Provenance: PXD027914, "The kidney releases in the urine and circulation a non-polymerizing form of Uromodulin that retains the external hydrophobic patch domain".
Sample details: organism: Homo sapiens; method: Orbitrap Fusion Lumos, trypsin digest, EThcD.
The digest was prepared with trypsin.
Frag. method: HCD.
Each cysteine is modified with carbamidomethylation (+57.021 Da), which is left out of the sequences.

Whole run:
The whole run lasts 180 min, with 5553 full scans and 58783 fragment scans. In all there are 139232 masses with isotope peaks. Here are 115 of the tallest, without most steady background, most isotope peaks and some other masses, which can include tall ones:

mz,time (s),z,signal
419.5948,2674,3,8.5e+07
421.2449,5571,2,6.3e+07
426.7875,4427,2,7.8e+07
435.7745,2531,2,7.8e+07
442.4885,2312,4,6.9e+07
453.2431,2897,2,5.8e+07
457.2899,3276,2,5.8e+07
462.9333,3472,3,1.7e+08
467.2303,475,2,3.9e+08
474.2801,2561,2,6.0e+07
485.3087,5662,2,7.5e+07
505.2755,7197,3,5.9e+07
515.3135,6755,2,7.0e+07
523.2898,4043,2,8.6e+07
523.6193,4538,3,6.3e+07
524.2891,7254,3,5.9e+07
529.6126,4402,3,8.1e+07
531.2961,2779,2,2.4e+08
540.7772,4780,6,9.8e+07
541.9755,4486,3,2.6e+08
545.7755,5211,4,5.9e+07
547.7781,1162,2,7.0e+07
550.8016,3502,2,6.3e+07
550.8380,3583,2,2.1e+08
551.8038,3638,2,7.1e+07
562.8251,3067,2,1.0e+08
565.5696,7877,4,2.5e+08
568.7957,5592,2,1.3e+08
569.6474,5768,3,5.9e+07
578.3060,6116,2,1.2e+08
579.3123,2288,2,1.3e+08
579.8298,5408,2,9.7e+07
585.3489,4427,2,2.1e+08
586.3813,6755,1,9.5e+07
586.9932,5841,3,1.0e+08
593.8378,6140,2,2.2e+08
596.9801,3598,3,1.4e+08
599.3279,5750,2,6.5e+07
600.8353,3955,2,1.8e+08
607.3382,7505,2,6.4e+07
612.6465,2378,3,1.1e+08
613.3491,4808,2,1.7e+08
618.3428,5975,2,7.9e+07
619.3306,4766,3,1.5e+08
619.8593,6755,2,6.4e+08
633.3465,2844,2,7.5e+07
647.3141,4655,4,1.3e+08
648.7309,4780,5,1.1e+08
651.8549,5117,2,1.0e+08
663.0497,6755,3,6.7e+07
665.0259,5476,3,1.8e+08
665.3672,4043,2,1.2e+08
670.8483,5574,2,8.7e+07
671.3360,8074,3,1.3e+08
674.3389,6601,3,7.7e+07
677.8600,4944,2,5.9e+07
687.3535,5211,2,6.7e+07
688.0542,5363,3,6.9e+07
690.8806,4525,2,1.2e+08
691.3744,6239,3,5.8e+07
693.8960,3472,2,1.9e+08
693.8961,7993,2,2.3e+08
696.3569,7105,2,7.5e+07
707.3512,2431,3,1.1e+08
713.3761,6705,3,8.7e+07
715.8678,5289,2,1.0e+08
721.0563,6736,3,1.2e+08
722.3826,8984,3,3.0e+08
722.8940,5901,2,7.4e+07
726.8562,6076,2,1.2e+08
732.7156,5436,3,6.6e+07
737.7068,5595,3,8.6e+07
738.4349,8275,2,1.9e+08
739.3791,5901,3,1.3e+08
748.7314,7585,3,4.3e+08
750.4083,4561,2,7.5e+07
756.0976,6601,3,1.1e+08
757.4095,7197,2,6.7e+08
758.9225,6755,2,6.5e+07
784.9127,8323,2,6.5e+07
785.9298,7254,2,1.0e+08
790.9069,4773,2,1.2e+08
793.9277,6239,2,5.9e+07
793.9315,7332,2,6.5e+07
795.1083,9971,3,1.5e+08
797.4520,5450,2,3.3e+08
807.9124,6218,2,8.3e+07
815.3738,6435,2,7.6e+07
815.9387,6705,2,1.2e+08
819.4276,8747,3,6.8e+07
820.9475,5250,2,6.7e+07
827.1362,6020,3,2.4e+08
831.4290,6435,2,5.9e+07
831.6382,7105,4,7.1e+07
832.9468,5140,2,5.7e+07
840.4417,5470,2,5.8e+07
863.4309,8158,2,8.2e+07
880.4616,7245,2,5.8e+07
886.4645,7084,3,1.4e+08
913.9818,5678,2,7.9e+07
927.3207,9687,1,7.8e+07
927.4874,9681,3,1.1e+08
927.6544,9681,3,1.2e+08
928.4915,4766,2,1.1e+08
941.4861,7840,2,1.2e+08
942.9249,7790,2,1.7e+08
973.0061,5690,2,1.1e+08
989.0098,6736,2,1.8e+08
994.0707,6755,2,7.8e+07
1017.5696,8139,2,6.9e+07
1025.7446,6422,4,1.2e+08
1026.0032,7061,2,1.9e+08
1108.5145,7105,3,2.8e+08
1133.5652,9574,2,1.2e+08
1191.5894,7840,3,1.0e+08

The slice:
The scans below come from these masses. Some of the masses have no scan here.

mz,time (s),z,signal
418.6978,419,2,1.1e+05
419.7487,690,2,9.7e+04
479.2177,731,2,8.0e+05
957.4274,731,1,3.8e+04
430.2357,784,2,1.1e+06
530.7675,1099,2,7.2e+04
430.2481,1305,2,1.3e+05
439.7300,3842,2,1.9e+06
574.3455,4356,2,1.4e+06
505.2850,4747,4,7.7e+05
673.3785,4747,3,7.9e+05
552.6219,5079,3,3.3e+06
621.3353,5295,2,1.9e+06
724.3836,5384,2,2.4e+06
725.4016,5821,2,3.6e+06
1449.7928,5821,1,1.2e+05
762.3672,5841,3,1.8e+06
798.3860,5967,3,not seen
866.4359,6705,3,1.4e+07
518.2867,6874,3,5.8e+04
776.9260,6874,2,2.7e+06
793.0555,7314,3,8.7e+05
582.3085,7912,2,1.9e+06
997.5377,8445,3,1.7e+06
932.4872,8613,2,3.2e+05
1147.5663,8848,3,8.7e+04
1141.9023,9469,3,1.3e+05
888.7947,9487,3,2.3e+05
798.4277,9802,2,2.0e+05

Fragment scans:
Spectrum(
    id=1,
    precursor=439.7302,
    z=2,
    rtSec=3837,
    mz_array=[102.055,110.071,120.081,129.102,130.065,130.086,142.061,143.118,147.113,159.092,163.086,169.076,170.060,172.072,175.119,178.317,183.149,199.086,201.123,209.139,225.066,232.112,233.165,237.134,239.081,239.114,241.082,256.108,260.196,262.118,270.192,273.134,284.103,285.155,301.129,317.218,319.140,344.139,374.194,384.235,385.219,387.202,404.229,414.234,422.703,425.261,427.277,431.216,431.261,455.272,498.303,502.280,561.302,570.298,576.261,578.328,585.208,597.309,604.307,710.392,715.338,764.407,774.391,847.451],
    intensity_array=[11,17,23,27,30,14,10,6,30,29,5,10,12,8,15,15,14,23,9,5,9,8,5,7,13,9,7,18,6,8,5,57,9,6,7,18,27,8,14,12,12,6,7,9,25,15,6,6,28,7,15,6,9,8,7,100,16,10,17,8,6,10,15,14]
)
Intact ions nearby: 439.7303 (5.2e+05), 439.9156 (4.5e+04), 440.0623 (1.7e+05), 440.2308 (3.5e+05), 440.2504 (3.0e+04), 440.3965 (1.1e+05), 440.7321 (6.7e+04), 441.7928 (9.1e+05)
Peak annotations: [(147.113, "y(1)"), (260.196, "y(2)"), (317.218, "y(3)"), (431.261, "y(4)"), (578.328, "y(5)"), (764.407, "y(6)"), (301.129, "b(2)"), (129.102, "y(1)-H2O"), (130.086, "y(1)-NH3"), (414.234, "y(4)-NH3"), (561.302, "y(5)-NH3"), (374.194, "y(6)-NH3 2+"), (284.103, "b(2)-NH3"), (273.134, "a(2)"), (431.216, "parent-NH3 2+"), (285.155, "NGL internal"), (319.140, "FNG internal"), (120.081, "imm(F)"), (159.092, "imm(W)")]
Best hit: NWFNGLK
Match confidence: near certain, 99%

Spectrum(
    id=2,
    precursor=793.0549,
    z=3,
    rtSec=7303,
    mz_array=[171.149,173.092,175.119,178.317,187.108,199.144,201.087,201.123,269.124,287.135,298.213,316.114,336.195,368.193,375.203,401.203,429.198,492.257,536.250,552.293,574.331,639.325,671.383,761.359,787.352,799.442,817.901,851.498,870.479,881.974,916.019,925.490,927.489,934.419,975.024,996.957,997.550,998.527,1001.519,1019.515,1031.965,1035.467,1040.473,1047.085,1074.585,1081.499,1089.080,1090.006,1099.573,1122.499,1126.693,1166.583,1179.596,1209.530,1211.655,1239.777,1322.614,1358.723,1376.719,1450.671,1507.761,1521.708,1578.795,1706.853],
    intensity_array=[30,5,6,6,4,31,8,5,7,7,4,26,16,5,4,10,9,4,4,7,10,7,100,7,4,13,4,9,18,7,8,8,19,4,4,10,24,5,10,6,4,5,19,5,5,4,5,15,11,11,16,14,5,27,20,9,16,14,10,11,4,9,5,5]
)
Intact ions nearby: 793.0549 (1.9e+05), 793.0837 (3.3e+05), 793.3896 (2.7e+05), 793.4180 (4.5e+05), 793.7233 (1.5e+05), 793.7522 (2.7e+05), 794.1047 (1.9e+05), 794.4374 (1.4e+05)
Peak annotations: [(175.119, "y(1)"), (536.250, "y(4)"), (787.352, "y(6)"), (934.419, "y(7)"), (1035.467, "y(8)"), (1122.499, "y(9)"), (1209.530, "y(10)"), (1322.614, "y(11)"), (1450.671, "y(12)"), (1521.708, "y(13)"), (761.359, "y(13) 2+"), (817.901, "y(14) 2+"), (996.957, "y(18) 2+"), (1040.473, "y(19) 2+"), (1090.006, "y(20) 2+"), (199.144, "b(2)"), (298.213, "b(3)"), (287.135, "y(2)-NH3"), (1031.965, "y(19)-NH3 2+"), (1081.499, "y(20)-NH3 2+"), (171.149, "a(2)")]
Best hit: VVVSGGDELAQLSSTFNHMTER
Match confidence: near certain, 99%
Apparently also in the isolation window: AEDIVSPGHIFPLMAQPGGTLAR, 3+, precursor 793.08. Ions: b(2) 201.087, b(3) 316.114, b(4) 429.198, y(6) 574.331, y(7) 671.383, y(8) 799.442, y(9) 870.479, y(10) 1001.519, b(10) 1019.515, b(11) 1166.583, y(12) 1211.655, y(13) 1358.723, b(13) 1376.719, b(14) 1507.761, b(15) 1578.795, b(16) 1706.853

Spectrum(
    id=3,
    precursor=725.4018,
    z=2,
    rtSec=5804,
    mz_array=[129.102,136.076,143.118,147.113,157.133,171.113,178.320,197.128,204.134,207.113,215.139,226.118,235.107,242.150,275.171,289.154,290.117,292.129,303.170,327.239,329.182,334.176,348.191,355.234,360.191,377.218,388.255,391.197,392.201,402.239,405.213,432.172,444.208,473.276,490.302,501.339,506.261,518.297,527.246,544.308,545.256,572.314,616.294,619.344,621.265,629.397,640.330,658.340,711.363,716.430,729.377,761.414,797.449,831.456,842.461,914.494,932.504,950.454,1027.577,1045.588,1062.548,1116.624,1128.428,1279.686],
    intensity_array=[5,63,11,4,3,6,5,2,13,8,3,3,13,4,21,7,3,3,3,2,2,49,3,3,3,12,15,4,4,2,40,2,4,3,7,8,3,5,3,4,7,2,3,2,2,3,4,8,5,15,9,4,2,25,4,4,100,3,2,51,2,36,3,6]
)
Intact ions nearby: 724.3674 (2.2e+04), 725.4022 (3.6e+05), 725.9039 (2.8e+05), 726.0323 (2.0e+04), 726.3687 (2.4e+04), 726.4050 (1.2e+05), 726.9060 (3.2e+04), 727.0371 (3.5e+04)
Peak annotations: [(147.113, "y(1)"), (204.134, "y(2)"), (275.171, "y(3)"), (388.255, "y(4)"), (501.339, "y(5)"), (629.397, "y(6)"), (716.430, "y(7)"), (831.456, "y(8)"), (932.504, "y(9)"), (1045.588, "y(10)"), (1116.624, "y(11)"), (1279.686, "y(12)"), (171.113, "b(2)"), (334.176, "b(3)"), (405.213, "b(4)"), (518.297, "b(5)"), (619.344, "b(6)"), (1062.548, "b(10)"), (129.102, "y(1)-H2O"), (914.494, "y(9)-H2O"), (1027.577, "y(10)-H2O"), (143.118, "a(2)"), (377.218, "a(4)"), (490.302, "a(5)"), (197.128, "IT-H2O internal"), (207.113, "YA-CO internal"), (215.139, "IT internal"), (235.107, "YA internal"), (242.150, "QL internal"), (329.182, "SQL internal"), (348.191, "LYA internal"), (355.234, "QLL internal"), (432.172, "TDSQ internal"), (444.208, "DSQL internal"), (136.076, "imm(Y)")]
Best hit: GLYAITDSQLLAGK
Match confidence: near certain, 99%

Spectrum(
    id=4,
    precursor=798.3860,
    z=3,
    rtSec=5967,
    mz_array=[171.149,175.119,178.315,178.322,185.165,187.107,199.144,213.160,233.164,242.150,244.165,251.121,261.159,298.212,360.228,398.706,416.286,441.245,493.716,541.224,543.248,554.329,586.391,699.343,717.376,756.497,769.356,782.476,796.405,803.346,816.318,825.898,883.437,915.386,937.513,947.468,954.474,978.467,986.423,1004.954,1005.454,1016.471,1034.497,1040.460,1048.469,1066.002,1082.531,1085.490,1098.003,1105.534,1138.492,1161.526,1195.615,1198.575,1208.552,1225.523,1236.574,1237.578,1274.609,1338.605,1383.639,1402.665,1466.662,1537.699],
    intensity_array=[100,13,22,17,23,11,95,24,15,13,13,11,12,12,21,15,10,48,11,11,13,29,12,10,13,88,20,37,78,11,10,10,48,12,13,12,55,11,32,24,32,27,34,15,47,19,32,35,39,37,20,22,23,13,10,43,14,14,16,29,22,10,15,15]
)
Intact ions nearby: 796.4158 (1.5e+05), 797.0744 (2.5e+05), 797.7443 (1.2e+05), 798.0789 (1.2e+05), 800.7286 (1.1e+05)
Against scan 2, this peptide measures about 15.99 Da heavier. The peaks in common include scan 2's b(2), b(3) and y(1). Moved by the same mass: scan 2's y(6) to 803.346, y(9) to 1138.492, y(10) to 1225.523, y(11) to 1338.605, y(12) to 1466.662.
Peak annotations: [(175.119, "y(1)"), (803.346, "y(6)"), (1138.492, "y(9)"), (1225.523, "y(10)"), (1338.605, "y(11)"), (1466.662, "y(12)"), (1537.699, "y(13)"), (769.356, "y(13) 2+"), (825.898, "y(14) 2+"), (1004.954, "y(18) 2+"), (1048.469, "y(19) 2+"), (1098.003, "y(20) 2+"), (199.144, "b(2)"), (298.212, "b(3)"), (1161.526, "y(10)-CH4SO"), (1274.609, "y(11)-CH4SO"), (1402.665, "y(12)-CH4SO"), (1016.471, "y(19)-CH4SO 2+"), (1066.002, "y(20)-CH4SO 2+"), (171.149, "a(2)"), (1005.454, "y(18) 2+ isotope")]
Best hit: VVVSGGDELAQLSSTFNHM[+15.9949]TER
Match confidence: near certain, 99%

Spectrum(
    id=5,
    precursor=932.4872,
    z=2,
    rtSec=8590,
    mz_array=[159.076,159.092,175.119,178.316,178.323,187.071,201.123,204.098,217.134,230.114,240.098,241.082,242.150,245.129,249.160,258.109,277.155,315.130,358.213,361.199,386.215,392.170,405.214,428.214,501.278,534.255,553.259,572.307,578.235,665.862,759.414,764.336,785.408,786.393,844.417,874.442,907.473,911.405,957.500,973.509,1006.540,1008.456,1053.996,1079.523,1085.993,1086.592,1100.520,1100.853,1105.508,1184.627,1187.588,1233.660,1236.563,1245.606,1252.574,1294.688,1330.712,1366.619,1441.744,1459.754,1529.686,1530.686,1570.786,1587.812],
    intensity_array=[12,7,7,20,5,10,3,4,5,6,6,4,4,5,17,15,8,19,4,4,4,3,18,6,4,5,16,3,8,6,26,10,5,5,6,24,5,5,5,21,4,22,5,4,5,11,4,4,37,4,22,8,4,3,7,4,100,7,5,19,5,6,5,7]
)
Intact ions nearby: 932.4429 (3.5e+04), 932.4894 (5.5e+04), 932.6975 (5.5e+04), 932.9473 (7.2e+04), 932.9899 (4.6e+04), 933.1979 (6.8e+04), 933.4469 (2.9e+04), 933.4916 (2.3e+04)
Peak annotations: [(175.119, "y(1)"), (361.199, "y(2)"), (759.414, "y(6)"), (874.442, "y(7)"), (973.509, "y(8)"), (1086.592, "y(9)"), (1233.660, "y(10)"), (1330.712, "y(11)"), (665.862, "y(11) 2+"), (1459.754, "y(12)"), (1587.812, "y(13)"), (277.155, "b(2)"), (405.214, "b(3)"), (534.255, "b(4)"), (1441.744, "y(12)-H2O"), (1570.786, "y(13)-NH3"), (785.408, "y(13)-H2O 2+"), (249.160, "a(2)"), (217.134, "PF-CO internal"), (230.114, "QE-CO internal"), (240.098, "QE-H2O internal"), (242.150, "IQ internal"), (245.129, "PF internal"), (258.109, "QE internal"), (358.213, "PFL internal"), (572.307, "PFLVD internal"), (159.092, "imm(W)")]
Best hit: YIQEPFLVDGELVWR
Match confidence: near certain, 99%
Apparently also in the isolation window: DAQLLDTLEGEKKDPFM[+15.9949]LHYNFPPFSVGECGR, 4+, precursor 932.44. Ions: b(2) 187.071, b(3) 315.130, y(3) 392.170, b(4) 428.214, y(5) 578.235, y(7) 764.336, y(8) 911.405, y(9) 1008.456, y(10) 1105.508, y(11) 1252.574, y(12) 1366.619, y(13) 1529.686

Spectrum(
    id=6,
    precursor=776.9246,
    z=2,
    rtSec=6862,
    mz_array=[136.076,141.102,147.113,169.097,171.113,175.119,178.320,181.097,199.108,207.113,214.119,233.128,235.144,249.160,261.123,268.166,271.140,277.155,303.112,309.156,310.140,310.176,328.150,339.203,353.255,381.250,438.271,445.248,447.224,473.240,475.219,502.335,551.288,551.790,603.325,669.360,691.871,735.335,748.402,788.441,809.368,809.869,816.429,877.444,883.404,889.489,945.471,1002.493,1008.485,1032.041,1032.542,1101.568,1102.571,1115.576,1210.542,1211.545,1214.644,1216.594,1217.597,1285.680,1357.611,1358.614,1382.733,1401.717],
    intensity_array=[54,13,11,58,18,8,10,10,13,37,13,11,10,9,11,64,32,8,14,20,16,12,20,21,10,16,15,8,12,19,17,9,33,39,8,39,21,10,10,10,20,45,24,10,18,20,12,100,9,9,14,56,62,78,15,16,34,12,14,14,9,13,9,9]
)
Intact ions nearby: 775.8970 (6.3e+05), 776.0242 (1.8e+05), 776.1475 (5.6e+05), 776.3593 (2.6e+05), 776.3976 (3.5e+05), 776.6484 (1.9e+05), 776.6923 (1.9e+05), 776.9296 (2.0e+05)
Peak annotations: [(147.113, "y(1)"), (310.176, "y(2)"), (473.240, "y(3)"), (669.360, "y(5)"), (816.429, "y(6)"), (945.471, "y(7)"), (1002.493, "y(8)"), (1115.576, "y(9)"), (1214.644, "y(10)"), (1285.680, "y(11)"), (1382.733, "y(12)"), (691.871, "y(12) 2+"), (171.113, "b(2)"), (268.166, "b(3)"), (339.203, "b(4)"), (438.271, "b(5)"), (381.250, "PAVL internal"), (447.224, "LGEF internal"), (136.076, "imm(Y)")]
Best hit: VAPAVLGEFPVYYK
Match confidence: near certain, 99%
Apparently also in the isolation window: VNGMLYVCTPHSQVIALDPDTGKEIWR, 4+, precursor 775.64. Ions: y(1) 175.119, b(2) 214.119, b(3) 271.140, y(4) 603.325, y(6) 788.441, y(7) 889.489, y(9) 1101.568, y(10) 1216.594

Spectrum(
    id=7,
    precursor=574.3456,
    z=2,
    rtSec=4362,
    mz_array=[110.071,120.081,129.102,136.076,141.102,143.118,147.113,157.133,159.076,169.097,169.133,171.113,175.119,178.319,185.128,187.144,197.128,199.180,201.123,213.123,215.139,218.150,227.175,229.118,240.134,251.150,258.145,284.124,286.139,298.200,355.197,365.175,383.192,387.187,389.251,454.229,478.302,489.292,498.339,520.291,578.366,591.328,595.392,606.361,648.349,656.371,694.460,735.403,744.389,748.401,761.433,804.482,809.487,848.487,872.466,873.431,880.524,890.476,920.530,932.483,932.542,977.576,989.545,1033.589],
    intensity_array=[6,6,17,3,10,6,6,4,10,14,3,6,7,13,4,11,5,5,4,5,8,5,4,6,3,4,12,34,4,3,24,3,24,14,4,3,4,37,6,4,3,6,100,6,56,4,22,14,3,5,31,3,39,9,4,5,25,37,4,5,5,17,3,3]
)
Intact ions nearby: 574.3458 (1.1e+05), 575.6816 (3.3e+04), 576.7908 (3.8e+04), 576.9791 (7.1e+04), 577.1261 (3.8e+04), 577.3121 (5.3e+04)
Peak annotations: [(175.119, "y(1)"), (498.339, "y(4)"), (595.392, "y(5)"), (298.200, "y(5) 2+"), (694.460, "y(6)"), (809.487, "y(7)"), (880.524, "y(8)"), (977.576, "y(9)"), (489.292, "y(9) 2+"), (171.113, "b(2)"), (454.229, "b(5)"), (578.366, "y(5)-NH3"), (143.118, "a(2)"), (240.134, "APA internal"), (284.124, "PAD internal"), (286.139, "ADV internal"), (383.192, "PADV internal")]
Best hit: VAPADVPPLIR
Match confidence: near certain, 99%

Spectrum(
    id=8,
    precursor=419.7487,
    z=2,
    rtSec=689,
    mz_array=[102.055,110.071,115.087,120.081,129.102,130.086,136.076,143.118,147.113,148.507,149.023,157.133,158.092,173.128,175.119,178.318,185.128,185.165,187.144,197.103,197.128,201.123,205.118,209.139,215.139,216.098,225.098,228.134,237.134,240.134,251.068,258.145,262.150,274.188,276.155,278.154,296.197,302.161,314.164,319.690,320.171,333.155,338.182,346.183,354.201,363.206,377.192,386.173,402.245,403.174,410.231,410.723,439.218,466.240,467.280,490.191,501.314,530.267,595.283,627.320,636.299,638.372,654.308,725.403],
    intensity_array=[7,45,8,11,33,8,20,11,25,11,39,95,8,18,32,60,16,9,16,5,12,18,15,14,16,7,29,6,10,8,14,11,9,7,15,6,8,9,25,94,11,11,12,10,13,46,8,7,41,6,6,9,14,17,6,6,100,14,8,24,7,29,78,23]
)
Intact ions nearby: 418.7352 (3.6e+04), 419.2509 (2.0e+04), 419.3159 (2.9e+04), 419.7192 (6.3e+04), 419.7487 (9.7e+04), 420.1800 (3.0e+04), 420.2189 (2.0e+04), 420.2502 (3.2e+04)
Peak annotations: [(175.119, "y(1)"), (274.188, "y(2)"), (402.245, "y(3)"), (501.314, "y(4)"), (638.372, "y(5)"), (319.690, "y(5) 2+"), (725.403, "y(6)"), (363.206, "y(6) 2+"), (201.123, "b(2)"), (338.182, "b(3)"), (158.092, "y(1)-NH3"), (354.201, "y(6)-H2O 2+"), (320.171, "b(3)-H2O"), (173.128, "a(2)"), (110.071, "imm(H)")]
Best hit: LSHVQVR
Match confidence: near certain, 99%

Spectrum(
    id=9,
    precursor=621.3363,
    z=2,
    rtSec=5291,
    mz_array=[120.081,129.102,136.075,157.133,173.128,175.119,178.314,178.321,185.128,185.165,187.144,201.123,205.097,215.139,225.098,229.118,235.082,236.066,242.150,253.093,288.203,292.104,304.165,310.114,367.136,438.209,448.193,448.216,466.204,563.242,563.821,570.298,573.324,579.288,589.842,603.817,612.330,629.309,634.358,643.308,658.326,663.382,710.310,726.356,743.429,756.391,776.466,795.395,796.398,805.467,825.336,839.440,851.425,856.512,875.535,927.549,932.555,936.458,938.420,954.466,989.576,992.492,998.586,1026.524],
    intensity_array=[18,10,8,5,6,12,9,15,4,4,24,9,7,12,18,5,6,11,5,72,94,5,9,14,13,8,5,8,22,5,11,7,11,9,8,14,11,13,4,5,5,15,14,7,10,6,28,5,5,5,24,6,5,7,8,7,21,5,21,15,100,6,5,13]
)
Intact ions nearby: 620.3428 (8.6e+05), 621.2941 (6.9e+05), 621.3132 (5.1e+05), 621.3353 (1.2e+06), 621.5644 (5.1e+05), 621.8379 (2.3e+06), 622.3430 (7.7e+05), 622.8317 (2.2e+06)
Peak annotations: [(175.119, "y(1)"), (288.203, "y(2)"), (663.382, "y(5)"), (776.466, "y(6)"), (875.535, "y(7)"), (932.555, "y(8)"), (989.576, "y(9)"), (563.821, "y(10) 2+"), (253.093, "b(2)"), (310.114, "b(3)"), (367.136, "b(4)"), (466.204, "b(5)"), (579.288, "b(6)"), (726.356, "b(7)"), (839.440, "b(8)"), (954.466, "b(9)"), (235.082, "b(2)-H2O"), (292.104, "b(3)-H2O"), (448.193, "b(5)-H2O"), (936.458, "b(9)-H2O"), (225.098, "a(2)"), (438.209, "a(5)"), (612.330, "parent-H2O 2+"), (201.123, "LD-CO internal"), (229.118, "LD internal"), (120.081, "imm(F)")]
Best hit: DHGGVIFLDIR
Match confidence: near certain, 99%
Apparently also in the isolation window: FGVIDFDSEGR, 2+, precursor 621.30. Ions: b(2) 205.097, b(3) 304.165, y(4) 448.216, y(5) 563.242, y(6) 710.310, y(7) 825.336, y(8) 938.420

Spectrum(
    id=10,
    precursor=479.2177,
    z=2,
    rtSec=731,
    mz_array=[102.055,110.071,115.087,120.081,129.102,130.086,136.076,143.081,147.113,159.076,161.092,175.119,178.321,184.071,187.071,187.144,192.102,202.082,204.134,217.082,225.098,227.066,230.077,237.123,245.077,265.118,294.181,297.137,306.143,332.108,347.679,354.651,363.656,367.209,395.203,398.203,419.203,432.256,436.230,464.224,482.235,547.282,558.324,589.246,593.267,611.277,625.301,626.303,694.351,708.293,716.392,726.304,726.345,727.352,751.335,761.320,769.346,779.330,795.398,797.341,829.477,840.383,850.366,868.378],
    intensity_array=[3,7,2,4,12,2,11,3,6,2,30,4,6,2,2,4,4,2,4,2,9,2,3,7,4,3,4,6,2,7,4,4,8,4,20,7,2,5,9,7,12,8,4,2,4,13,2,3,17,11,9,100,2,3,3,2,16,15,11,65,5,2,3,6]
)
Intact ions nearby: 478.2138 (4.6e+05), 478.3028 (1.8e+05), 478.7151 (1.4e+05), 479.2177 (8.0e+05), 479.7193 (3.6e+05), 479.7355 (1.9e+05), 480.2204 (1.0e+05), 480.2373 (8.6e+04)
Peak annotations: [(161.092, "y(2)"), (225.098, "b(2)"), (395.203, "b(4)"), (482.235, "b(5)"), (611.277, "b(6)"), (306.143, "b(6) 2+"), (726.304, "b(7)"), (363.656, "b(7) 2+"), (797.341, "b(8)"), (868.378, "b(9)"), (143.081, "y(2)-H2O"), (464.224, "b(5)-H2O"), (593.267, "b(6)-H2O"), (297.137, "b(6)-H2O 2+"), (708.293, "b(7)-H2O"), (354.651, "b(7)-H2O 2+"), (779.330, "b(8)-H2O"), (850.366, "b(9)-H2O"), (367.209, "a(4)"), (769.346, "a(8)"), (840.383, "a(9)"), (159.076, "DA-CO internal"), (187.071, "DA internal"), (217.082, "SE internal"), (227.066, "ED-H2O internal"), (245.077, "ED internal"), (332.108, "SED internal"), (102.055, "imm(E)"), (110.071, "imm(H)")]
Best hit: HSGLSEDAAA
Match confidence: near certain, 99%
Apparently also in the isolation window: YTFDKER, 2+, precursor 479.74. Ions: y(1) 175.119, b(2) 265.118, y(3) 432.256, y(4) 547.282, y(5) 694.351, y(6) 795.398

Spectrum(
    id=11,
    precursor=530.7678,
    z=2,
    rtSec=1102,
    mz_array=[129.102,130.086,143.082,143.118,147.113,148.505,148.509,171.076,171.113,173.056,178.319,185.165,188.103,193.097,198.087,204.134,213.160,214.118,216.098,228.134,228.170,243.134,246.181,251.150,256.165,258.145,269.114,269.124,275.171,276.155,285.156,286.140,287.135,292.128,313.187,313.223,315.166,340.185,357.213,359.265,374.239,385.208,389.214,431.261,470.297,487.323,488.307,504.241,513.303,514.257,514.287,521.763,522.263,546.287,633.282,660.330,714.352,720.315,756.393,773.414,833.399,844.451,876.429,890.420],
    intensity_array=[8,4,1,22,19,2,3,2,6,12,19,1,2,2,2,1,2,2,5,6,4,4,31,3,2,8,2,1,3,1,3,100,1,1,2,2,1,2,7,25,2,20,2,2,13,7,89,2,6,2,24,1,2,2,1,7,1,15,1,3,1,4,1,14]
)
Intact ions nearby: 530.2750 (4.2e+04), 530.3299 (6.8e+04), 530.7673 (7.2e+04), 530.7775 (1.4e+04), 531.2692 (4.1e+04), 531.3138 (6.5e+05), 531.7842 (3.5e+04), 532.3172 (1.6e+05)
Peak annotations: [(147.113, "y(1)"), (275.171, "y(2)"), (389.214, "y(3)"), (504.241, "y(4)"), (633.282, "y(5)"), (720.315, "y(6)"), (833.399, "y(7)"), (890.420, "y(8)"), (171.113, "b(2)"), (228.134, "b(3)"), (129.102, "y(1)-H2O"), (130.086, "y(1)-NH3"), (258.145, "y(2)-NH3"), (143.118, "a(2)"), (521.763, "parent-H2O 2+")]
Best hit: GIGISEDNQK
Match confidence: near certain, 99%
Apparently also in the isolation window: NTAINDGGIGK, 2+, precursor 530.28. Ions: y(2) 204.134, b(2) 216.098, b(3) 287.135, y(4) 374.239, y(5) 431.261, y(6) 546.287, y(7) 660.330, y(8) 773.414, y(9) 844.451

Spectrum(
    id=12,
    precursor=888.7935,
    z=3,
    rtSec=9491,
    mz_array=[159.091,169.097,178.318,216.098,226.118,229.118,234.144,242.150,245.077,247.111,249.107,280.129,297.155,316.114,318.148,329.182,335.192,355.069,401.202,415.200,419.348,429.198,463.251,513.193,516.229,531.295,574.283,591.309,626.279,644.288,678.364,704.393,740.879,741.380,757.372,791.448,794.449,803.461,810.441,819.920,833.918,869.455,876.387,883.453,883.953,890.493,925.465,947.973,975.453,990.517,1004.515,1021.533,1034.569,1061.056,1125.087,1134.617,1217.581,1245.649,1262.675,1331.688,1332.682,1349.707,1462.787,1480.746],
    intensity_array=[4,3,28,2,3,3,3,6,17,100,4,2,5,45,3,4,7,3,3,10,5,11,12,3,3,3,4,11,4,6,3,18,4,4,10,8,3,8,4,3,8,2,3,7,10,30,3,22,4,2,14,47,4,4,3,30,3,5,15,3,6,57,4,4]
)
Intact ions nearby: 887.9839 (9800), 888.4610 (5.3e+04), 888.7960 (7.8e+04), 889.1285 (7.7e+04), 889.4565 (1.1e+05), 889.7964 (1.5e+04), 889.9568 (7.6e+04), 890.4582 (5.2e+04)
Peak annotations: -
Best hit: unknown
Seems to contain ions of: DEAISQLMSVIQGATSK, 2+, precursor 889.45. Ions: y(2) 234.144, b(2) 245.077, b(3) 316.114, y(3) 335.192, b(4) 429.198, y(5) 463.251, b(5) 516.229, y(6) 591.309, b(6) 644.288, y(7) 704.393, b(7) 757.372, y(8) 803.461, y(9) 890.493, y(10) 1021.533, y(11) 1134.617, y(12) 1262.675, y(13) 1349.707, y(14) 1462.787

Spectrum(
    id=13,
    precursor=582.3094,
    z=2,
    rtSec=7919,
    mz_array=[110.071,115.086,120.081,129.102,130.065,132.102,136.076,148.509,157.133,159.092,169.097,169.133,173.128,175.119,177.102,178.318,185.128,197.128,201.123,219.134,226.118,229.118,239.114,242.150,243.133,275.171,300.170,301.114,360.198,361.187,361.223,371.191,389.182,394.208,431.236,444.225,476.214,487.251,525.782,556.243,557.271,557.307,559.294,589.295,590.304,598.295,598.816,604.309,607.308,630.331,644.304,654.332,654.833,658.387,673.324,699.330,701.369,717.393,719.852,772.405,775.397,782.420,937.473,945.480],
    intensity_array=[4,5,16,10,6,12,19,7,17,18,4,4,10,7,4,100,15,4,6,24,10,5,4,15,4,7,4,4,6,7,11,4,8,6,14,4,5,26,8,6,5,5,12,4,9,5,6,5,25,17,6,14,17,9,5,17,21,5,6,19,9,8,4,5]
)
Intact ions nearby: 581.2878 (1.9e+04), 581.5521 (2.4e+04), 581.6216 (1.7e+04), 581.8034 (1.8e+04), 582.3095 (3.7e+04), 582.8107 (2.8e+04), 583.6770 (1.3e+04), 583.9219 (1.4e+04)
Peak annotations: [(132.102, "y(1)"), (219.134, "y(2)"), (607.308, "y(6)"), (775.397, "y(8)"), (185.128, "b(2)"), (242.150, "b(3)"), (557.307, "b(6)"), (782.420, "b(9)"), (945.480, "b(10)"), (201.123, "y(2)-H2O"), (589.295, "y(6)-H2O"), (157.133, "a(2)"), (226.118, "APG internal"), (389.182, "PGAY internal"), (394.208, "PAPGA internal"), (476.214, "PGAYS internal"), (557.271, "PAPGAY internal"), (120.081, "imm(F)"), (136.076, "imm(Y)")]
Best hit: ALGFPAPGAYSI
Match confidence: near certain, 99%

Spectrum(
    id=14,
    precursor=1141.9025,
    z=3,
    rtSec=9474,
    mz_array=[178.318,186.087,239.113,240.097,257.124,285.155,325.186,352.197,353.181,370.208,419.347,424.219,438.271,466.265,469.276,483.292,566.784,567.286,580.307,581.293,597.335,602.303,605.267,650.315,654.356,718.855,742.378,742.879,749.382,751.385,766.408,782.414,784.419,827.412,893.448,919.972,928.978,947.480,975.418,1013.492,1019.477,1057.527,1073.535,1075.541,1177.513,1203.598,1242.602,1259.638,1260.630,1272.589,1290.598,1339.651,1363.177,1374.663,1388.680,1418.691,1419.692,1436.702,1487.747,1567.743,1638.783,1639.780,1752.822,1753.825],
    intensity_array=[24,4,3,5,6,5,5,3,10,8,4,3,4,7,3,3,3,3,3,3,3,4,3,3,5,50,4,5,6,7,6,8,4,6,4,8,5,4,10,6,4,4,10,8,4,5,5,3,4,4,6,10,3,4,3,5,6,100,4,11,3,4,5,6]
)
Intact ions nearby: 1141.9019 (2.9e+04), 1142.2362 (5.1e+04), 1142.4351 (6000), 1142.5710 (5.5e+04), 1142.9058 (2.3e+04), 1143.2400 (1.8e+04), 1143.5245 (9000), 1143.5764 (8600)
Peak annotations: [(827.412, "y(7)"), (1013.492, "y(8)"), (1242.602, "y(10)"), (1339.651, "y(11)"), (1436.702, "y(12)"), (718.855, "y(12) 2+"), (1567.743, "y(13)"), (1638.783, "y(14)"), (1752.822, "y(15)"), (257.124, "b(2)"), (370.208, "b(3)"), (483.292, "b(4)"), (784.419, "b(7)"), (947.480, "b(8)"), (1075.541, "b(9)"), (1203.598, "b(11)"), (1260.630, "b(12)"), (1388.680, "b(13)"), (1418.691, "y(12)-H2O"), (1073.535, "y(19)-H2O 2+"), (239.113, "b(2)-H2O"), (240.097, "b(2)-NH3"), (352.197, "b(3)-H2O"), (353.181, "b(3)-NH3"), (466.265, "b(4)-NH3"), (580.307, "b(5)-H2O"), (581.293, "b(5)-NH3"), (766.408, "b(7)-H2O"), (1057.527, "b(9)-H2O"), (186.087, "QG internal"), (285.155, "AVN internal"), (424.219, "PPTQ internal"), (1419.692, "y(12)-H2O isotope"), (1639.780, "y(14) isotope"), (1753.825, "y(15) isotope")]
Best hit: QQIIDSVYQGAGQLAVNAMPPTQWSYDTTIK
Match confidence: near certain, 99%

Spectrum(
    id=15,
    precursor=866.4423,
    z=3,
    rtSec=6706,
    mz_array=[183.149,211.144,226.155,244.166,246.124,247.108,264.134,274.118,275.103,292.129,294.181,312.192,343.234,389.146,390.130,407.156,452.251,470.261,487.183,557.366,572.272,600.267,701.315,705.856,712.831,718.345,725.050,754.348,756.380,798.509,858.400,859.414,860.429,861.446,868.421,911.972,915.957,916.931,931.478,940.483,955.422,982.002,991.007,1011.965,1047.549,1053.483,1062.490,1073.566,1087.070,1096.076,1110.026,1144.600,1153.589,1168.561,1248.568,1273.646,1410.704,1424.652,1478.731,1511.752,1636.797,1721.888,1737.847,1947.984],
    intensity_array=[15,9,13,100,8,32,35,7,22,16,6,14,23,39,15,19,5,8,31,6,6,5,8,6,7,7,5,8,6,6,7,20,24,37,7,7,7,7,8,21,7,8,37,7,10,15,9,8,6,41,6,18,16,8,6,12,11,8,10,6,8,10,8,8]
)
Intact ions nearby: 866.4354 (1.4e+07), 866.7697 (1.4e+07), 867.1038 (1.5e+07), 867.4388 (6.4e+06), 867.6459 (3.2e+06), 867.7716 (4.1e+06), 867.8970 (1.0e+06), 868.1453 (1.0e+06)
Peak annotations: [(244.166, "y(2)"), (343.234, "y(3)"), (557.366, "y(5)"), (798.509, "y(7)"), (1073.566, "y(9)"), (1144.600, "y(10)"), (1273.646, "y(11)"), (1410.704, "y(12)"), (705.856, "y(12) 2+"), (1511.752, "y(13)"), (756.380, "y(13) 2+"), (1721.888, "y(15)"), (861.446, "y(15) 2+"), (911.972, "y(16) 2+"), (940.483, "y(17) 2+"), (991.007, "y(18) 2+"), (1047.549, "y(19) 2+"), (1096.076, "y(20) 2+"), (1153.589, "y(21) 2+"), (292.129, "b(2)"), (407.156, "b(3)"), (718.345, "b(6)"), (226.155, "y(2)-H2O"), (931.478, "y(17)-H2O 2+"), (982.002, "y(18)-H2O 2+"), (1087.070, "y(20)-H2O 2+"), (274.118, "b(2)-H2O"), (275.103, "b(2)-NH3"), (389.146, "b(3)-H2O"), (390.130, "b(3)-NH3"), (487.183, "b(4)-NH3"), (600.267, "b(5)-NH3"), (701.315, "b(6)-NH3"), (858.400, "b(8)-H2O"), (955.422, "b(17)-H2O 2+"), (1011.965, "b(18)-H2O 2+"), (1062.490, "b(19)-H2O 2+"), (1168.561, "b(21)-H2O 2+"), (264.134, "a(2)"), (860.429, "parent-H2O 3+"), (183.149, "PL-CO internal"), (211.144, "PL internal"), (294.181, "PLT-H2O internal"), (312.192, "PLT internal"), (470.261, "PLTGT internal")]
Best hit: QYDPLTGTPLTHEACDQLTIVPK
Match confidence: very likely, 90%

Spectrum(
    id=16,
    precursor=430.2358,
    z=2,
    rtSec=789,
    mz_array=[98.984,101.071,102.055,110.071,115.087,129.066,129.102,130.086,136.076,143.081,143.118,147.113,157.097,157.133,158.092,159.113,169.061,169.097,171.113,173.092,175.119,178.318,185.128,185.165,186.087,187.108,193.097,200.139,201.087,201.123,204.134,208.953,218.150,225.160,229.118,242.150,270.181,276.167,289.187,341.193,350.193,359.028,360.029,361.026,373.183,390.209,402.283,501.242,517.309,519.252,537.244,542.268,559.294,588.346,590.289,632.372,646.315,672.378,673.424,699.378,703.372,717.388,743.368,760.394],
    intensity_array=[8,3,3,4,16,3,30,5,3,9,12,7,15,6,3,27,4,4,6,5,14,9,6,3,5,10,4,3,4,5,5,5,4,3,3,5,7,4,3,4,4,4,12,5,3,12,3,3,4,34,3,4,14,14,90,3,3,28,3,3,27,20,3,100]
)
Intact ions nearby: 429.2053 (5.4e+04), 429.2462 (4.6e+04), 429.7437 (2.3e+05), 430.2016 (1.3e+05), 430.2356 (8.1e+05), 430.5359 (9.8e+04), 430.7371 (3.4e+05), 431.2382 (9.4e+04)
Peak annotations: [(175.119, "y(1)"), (276.167, "y(2)"), (390.209, "y(3)"), (519.252, "y(4)"), (590.289, "y(5)"), (703.372, "y(6)"), (760.394, "y(7)"), (157.097, "b(2)"), (270.181, "b(3)"), (158.092, "y(1)-NH3"), (373.183, "y(3)-NH3"), (501.242, "y(4)-H2O"), (743.368, "y(7)-NH3"), (129.102, "a(2)"), (143.118, "GL-CO internal"), (157.133, "LA-CO internal"), (171.113, "GL internal"), (173.092, "AE-CO internal"), (185.128, "LA internal"), (201.087, "AE internal"), (242.150, "GLA internal"), (102.055, "imm(E)")]
Best hit: VGLAENTR
Match confidence: near certain, 99%

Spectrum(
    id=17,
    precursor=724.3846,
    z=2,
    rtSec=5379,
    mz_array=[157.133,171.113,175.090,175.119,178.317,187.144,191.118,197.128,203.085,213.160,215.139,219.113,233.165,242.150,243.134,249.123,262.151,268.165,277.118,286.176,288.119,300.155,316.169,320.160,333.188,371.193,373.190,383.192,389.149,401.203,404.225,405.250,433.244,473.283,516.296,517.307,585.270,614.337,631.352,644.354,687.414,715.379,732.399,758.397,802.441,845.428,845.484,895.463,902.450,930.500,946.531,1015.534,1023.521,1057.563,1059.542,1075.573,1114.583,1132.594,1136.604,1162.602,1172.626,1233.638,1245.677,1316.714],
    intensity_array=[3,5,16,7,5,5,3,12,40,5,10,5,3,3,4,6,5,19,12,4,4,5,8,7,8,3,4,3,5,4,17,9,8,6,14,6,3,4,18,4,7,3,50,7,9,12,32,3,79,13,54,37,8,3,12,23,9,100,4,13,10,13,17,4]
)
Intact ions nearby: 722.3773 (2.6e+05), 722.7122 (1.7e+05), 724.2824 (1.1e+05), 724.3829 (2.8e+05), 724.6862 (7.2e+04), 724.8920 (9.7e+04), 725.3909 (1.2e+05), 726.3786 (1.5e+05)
Peak annotations: [(175.119, "y(1)"), (262.151, "y(2)"), (333.188, "y(3)"), (404.225, "y(4)"), (517.307, "y(5)"), (631.352, "y(6)"), (732.399, "y(7)"), (845.484, "y(8)"), (946.531, "y(9)"), (1075.573, "y(10)"), (1132.594, "y(11)"), (1245.677, "y(12)"), (1316.714, "y(13)"), (203.085, "b(2)"), (316.169, "b(3)"), (373.190, "b(4)"), (1057.563, "y(10)-H2O"), (1114.583, "y(11)-H2O"), (585.270, "b(6)-H2O"), (175.090, "a(2)"), (715.379, "parent-H2O 2+"), (171.113, "IG internal"), (187.144, "TI-CO internal"), (197.128, "TI-H2O internal"), (215.139, "TI internal"), (242.150, "AIG internal"), (288.119, "GET internal"), (300.155, "IGE internal"), (371.193, "AIGE internal"), (401.203, "IGET internal")]
Best hit: MAIGETITNIAASR
Match confidence: toss-up, 50%
Could also be: MAIGETLTNIAASR (toss-up, 50%)
Apparently also in the isolation window: FELEQDTLGQIR, 2+, precursor 724.88. Ions: b(2) 277.118, y(4) 473.283, y(6) 687.414, y(7) 802.441, y(8) 930.500, y(9) 1059.542, y(10) 1172.626

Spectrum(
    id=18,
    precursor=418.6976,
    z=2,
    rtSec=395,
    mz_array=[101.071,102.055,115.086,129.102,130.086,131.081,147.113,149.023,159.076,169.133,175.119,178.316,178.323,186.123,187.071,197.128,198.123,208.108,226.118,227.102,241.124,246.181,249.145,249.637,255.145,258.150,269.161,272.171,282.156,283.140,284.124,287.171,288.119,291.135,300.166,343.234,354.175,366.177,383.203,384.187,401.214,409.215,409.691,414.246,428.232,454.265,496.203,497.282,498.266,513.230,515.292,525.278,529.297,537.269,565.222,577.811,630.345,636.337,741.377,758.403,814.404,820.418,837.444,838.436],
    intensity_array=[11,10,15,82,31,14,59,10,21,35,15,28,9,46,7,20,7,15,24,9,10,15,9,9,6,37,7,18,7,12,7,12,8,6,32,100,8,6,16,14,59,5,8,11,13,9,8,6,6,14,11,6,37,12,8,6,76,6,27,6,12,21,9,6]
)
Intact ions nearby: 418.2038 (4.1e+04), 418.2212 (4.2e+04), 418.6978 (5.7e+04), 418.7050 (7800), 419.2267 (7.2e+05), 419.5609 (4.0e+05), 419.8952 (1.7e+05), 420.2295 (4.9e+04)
Peak annotations: -
Best hit: unknown
Seems to contain ions of: TGKNPQTGEPVK, 3+, precursor 419.23. Ions: y(1) 147.113, b(2) 159.076, y(2) 246.181, b(3) 287.171, y(3) 343.234, b(4) 401.214, b(5) 498.266, y(5) 529.297, y(6) 630.345, y(7) 758.403

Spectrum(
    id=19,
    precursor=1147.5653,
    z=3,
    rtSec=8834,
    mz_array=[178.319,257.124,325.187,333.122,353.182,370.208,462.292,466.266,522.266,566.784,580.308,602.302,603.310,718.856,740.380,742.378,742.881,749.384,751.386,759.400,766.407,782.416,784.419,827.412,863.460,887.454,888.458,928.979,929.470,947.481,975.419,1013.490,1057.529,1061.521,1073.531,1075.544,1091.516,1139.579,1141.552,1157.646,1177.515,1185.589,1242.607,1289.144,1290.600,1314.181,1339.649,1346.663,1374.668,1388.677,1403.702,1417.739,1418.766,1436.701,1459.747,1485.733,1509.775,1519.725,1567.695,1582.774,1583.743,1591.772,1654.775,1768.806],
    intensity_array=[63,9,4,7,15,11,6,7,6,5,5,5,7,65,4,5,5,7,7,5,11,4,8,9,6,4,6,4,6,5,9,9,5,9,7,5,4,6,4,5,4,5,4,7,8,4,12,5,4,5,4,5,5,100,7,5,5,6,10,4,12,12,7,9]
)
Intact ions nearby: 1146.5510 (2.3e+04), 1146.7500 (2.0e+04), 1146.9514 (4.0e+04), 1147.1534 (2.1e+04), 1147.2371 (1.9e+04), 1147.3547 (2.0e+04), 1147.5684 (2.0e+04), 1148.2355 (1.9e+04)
Peak annotations: [(462.292, "y(4)"), (740.380, "y(6)"), (827.412, "y(7)"), (1013.490, "y(8)"), (1141.552, "y(9)"), (1242.607, "y(10)"), (1339.649, "y(11)"), (1436.701, "y(12)"), (718.856, "y(12) 2+"), (1583.743, "y(13)"), (1654.775, "y(14)"), (1768.806, "y(15)"), (257.124, "b(2)"), (370.208, "b(3)"), (784.419, "b(7)"), (947.481, "b(8)"), (1075.544, "b(9)"), (1388.677, "b(13)"), (353.182, "b(3)-NH3"), (466.266, "b(4)-NH3"), (580.308, "b(5)-H2O"), (766.407, "b(7)-H2O"), (929.470, "b(8)-H2O"), (1057.529, "b(9)-H2O"), (1185.589, "b(11)-H2O"), (333.122, "NAM[+15.9949] internal")]
Best hit: QQIIDSVYQGAGQLAVNAM[+15.9949]PPTQWSYDTTIK picked at isotope +1
Match confidence: near certain, 99%

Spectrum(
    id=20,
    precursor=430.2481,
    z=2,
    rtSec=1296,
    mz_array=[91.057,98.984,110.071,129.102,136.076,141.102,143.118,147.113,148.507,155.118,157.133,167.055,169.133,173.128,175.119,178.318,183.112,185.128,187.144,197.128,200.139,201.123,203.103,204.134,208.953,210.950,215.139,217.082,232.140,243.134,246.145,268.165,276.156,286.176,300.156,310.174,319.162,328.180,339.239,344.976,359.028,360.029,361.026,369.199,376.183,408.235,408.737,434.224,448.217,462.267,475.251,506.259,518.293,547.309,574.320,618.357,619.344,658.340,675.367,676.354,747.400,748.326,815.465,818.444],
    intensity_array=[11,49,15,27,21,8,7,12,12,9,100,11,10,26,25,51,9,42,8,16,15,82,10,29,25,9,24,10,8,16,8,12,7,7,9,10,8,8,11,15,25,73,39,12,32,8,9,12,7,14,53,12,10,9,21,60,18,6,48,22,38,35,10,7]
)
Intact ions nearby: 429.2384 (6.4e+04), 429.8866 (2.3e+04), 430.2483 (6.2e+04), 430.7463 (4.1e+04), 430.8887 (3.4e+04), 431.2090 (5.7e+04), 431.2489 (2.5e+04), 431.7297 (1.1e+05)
Peak annotations: [(147.113, "y(1)"), (204.134, "y(2)"), (319.162, "y(3)"), (376.183, "y(4)"), (475.251, "y(5)"), (574.320, "y(6)"), (675.367, "y(7)"), (185.128, "b(2)"), (286.176, "b(3)"), (129.102, "y(1)-H2O"), (658.340, "y(7)-NH3"), (268.165, "b(3)-H2O"), (157.133, "a(2)")]
Best hit: ALTVVGDGK
Match confidence: near certain, 99%

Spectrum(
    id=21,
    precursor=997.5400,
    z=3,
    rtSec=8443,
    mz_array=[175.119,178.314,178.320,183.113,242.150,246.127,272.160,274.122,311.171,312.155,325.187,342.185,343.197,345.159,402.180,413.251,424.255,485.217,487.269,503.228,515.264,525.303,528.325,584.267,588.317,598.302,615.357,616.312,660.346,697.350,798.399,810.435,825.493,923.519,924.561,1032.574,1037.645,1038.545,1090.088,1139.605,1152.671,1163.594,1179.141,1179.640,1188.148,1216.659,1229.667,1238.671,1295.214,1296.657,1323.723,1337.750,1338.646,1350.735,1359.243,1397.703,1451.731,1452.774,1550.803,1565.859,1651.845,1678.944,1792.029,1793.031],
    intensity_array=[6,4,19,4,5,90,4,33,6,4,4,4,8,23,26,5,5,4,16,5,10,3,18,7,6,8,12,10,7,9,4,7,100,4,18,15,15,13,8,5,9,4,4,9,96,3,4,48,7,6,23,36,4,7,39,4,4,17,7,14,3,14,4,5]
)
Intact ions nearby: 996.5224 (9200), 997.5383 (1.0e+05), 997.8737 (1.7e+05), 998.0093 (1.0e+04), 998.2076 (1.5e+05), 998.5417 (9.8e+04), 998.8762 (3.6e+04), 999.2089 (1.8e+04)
Peak annotations: [(175.119, "y(1)"), (528.325, "y(4)"), (615.357, "y(5)"), (825.493, "y(7)"), (413.251, "y(7) 2+"), (924.561, "y(8)"), (1037.645, "y(9)"), (1152.671, "y(10)"), (1337.750, "y(12)"), (1452.774, "y(13)"), (1565.859, "y(14)"), (1678.944, "y(15)"), (1792.029, "y(16)"), (1032.574, "y(19) 2+"), (1090.088, "y(20) 2+"), (1188.148, "y(22) 2+"), (1238.671, "y(23) 2+"), (1295.214, "y(24) 2+"), (1323.723, "y(25) 2+"), (1359.243, "y(26) 2+"), (274.122, "b(2)"), (345.159, "b(3)"), (402.180, "b(4)"), (515.264, "b(5)"), (616.312, "b(6)"), (1179.141, "y(22)-H2O 2+"), (1179.640, "y(22)-NH3 2+"), (1229.667, "y(23)-H2O 2+"), (1350.735, "y(26)-NH3 2+"), (598.302, "b(6)-H2O"), (246.127, "a(2)"), (487.269, "a(5)"), (588.317, "a(6)"), (242.150, "QI internal"), (272.160, "GLT internal"), (312.155, "PVD internal"), (343.197, "AGLT internal"), (584.267, "PVDSGQ internal"), (1793.031, "y(16) isotope")]
Best hit: CIAGLTPVDSGQILLDGQDIVPLSPQKR
Match confidence: near certain, 99%

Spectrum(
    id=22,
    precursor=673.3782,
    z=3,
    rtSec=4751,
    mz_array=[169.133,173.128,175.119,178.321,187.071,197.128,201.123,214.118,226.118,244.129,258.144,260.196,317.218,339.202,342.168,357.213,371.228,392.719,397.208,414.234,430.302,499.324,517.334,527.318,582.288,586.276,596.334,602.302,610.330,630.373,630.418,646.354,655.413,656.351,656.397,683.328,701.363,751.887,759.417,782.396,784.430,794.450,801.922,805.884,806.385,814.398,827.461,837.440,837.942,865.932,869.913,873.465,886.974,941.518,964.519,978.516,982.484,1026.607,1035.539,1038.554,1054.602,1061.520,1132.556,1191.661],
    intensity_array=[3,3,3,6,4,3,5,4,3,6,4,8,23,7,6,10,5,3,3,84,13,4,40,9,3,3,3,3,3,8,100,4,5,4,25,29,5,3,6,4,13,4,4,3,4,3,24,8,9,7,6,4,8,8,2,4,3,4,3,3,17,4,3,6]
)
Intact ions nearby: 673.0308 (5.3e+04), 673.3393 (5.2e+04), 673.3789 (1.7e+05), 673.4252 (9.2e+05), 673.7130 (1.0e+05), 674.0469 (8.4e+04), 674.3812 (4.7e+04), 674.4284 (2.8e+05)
Peak annotations: [(173.128, "y(3) 2+"), (827.461, "y(8)"), (414.234, "y(8) 2+"), (964.519, "y(9)"), (610.330, "b(5)"), (794.450, "b(7)"), (941.518, "b(8)"), (1054.602, "b(9)"), (1191.661, "b(10)"), (596.334, "b(10) 2+"), (801.922, "b(14) 2+"), (837.440, "b(15) 2+"), (886.974, "b(16) 2+"), (527.318, "y(5)-H2O"), (175.119, "b(3)-H2O 2+"), (1026.607, "a(9)"), (582.288, "PGQEAV internal"), (837.942, "b(15) 2+ isotope")]
Best hit: IRPQDIAFLHPGQEAVVK
Match confidence: very likely, 90%

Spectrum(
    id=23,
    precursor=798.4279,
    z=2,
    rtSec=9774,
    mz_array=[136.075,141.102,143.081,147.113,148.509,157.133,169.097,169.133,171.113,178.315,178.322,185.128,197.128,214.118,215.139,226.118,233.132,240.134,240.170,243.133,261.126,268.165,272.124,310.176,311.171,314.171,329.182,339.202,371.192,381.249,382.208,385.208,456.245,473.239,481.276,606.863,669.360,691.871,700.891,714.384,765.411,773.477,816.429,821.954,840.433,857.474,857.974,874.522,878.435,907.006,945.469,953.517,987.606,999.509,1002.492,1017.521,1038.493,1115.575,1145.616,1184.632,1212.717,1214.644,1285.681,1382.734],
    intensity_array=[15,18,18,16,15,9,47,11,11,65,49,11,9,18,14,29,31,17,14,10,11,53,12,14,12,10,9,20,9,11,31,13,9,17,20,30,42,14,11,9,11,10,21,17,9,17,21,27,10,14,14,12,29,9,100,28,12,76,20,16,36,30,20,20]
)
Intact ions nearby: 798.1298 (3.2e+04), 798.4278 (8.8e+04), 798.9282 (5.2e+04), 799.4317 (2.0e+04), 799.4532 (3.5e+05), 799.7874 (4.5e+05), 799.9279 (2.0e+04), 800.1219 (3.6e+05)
Relative to scan 6, this peptide measures about 43.01 Da heavier. Shared peaks include scan 6's y(6), y(7), y(8), y(9), y(10), y(11), y(12) and y(12) 2+. Shifted by that mass: that scan's b(2) to 214.118, b(3) to 311.171, b(4) to 382.208, b(5) to 481.276.
Peak annotations: [(147.113, "y(1)"), (310.176, "y(2)"), (473.239, "y(3)"), (669.360, "y(5)"), (816.429, "y(6)"), (945.469, "y(7)"), (1002.492, "y(8)"), (1115.575, "y(9)"), (1214.644, "y(10)"), (1285.681, "y(11)"), (1382.734, "y(12)"), (691.871, "y(12) 2+"), (143.081, "b(1)"), (214.118, "b(2)"), (311.171, "b(3)"), (382.208, "b(4)"), (481.276, "b(5)"), (240.134, "APA internal"), (268.165, "PAV internal"), (339.202, "APAV internal"), (381.249, "PAVL internal"), (136.075, "imm(Y)")]
Best hit: [+43.0058]-VAPAVLGEFPVYYK
Match confidence: very likely, 85%

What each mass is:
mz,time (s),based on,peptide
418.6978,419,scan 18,no label
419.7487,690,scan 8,LSHVQVR
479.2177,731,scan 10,HSGLSEDAAA
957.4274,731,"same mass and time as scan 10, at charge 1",HSGLSEDAAA
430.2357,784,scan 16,VGLAENTR
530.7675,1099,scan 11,GIGISEDNQK
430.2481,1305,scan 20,ALTVVGDGK
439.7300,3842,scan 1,NWFNGLK
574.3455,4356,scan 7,VAPADVPPLIR
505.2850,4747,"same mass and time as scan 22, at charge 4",IRPQDIAFLHPGQEAVVK
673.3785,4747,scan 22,IRPQDIAFLHPGQEAVVK
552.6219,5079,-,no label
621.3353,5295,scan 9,DHGGVIFLDIR
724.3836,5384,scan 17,MAIGETITNIAASR (I or L uncertain)
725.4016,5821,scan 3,GLYAITDSQLLAGK
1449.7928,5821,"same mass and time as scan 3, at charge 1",GLYAITDSQLLAGK
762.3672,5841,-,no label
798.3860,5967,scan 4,VVVSGGDELAQLSSTFNHM[+15.9949]TER
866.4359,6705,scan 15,QYDPLTGTPLTHEACDQLTIVPK
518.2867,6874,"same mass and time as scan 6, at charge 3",VAPAVLGEFPVYYK
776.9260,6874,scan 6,VAPAVLGEFPVYYK
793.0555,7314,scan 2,VVVSGGDELAQLSSTFNHMTER
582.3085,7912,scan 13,ALGFPAPGAYSI
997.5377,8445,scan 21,CIAGLTPVDSGQILLDGQDIVPLSPQKR
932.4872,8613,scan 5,YIQEPFLVDGELVWR
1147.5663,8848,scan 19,QQIIDSVYQGAGQLAVNAM[+15.9949]PPTQWSYDTTIK picked at isotope +1
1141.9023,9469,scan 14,QQIIDSVYQGAGQLAVNAMPPTQWSYDTTIK
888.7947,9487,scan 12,no label
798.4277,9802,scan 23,[+43.0058]-VAPAVLGEFPVYYK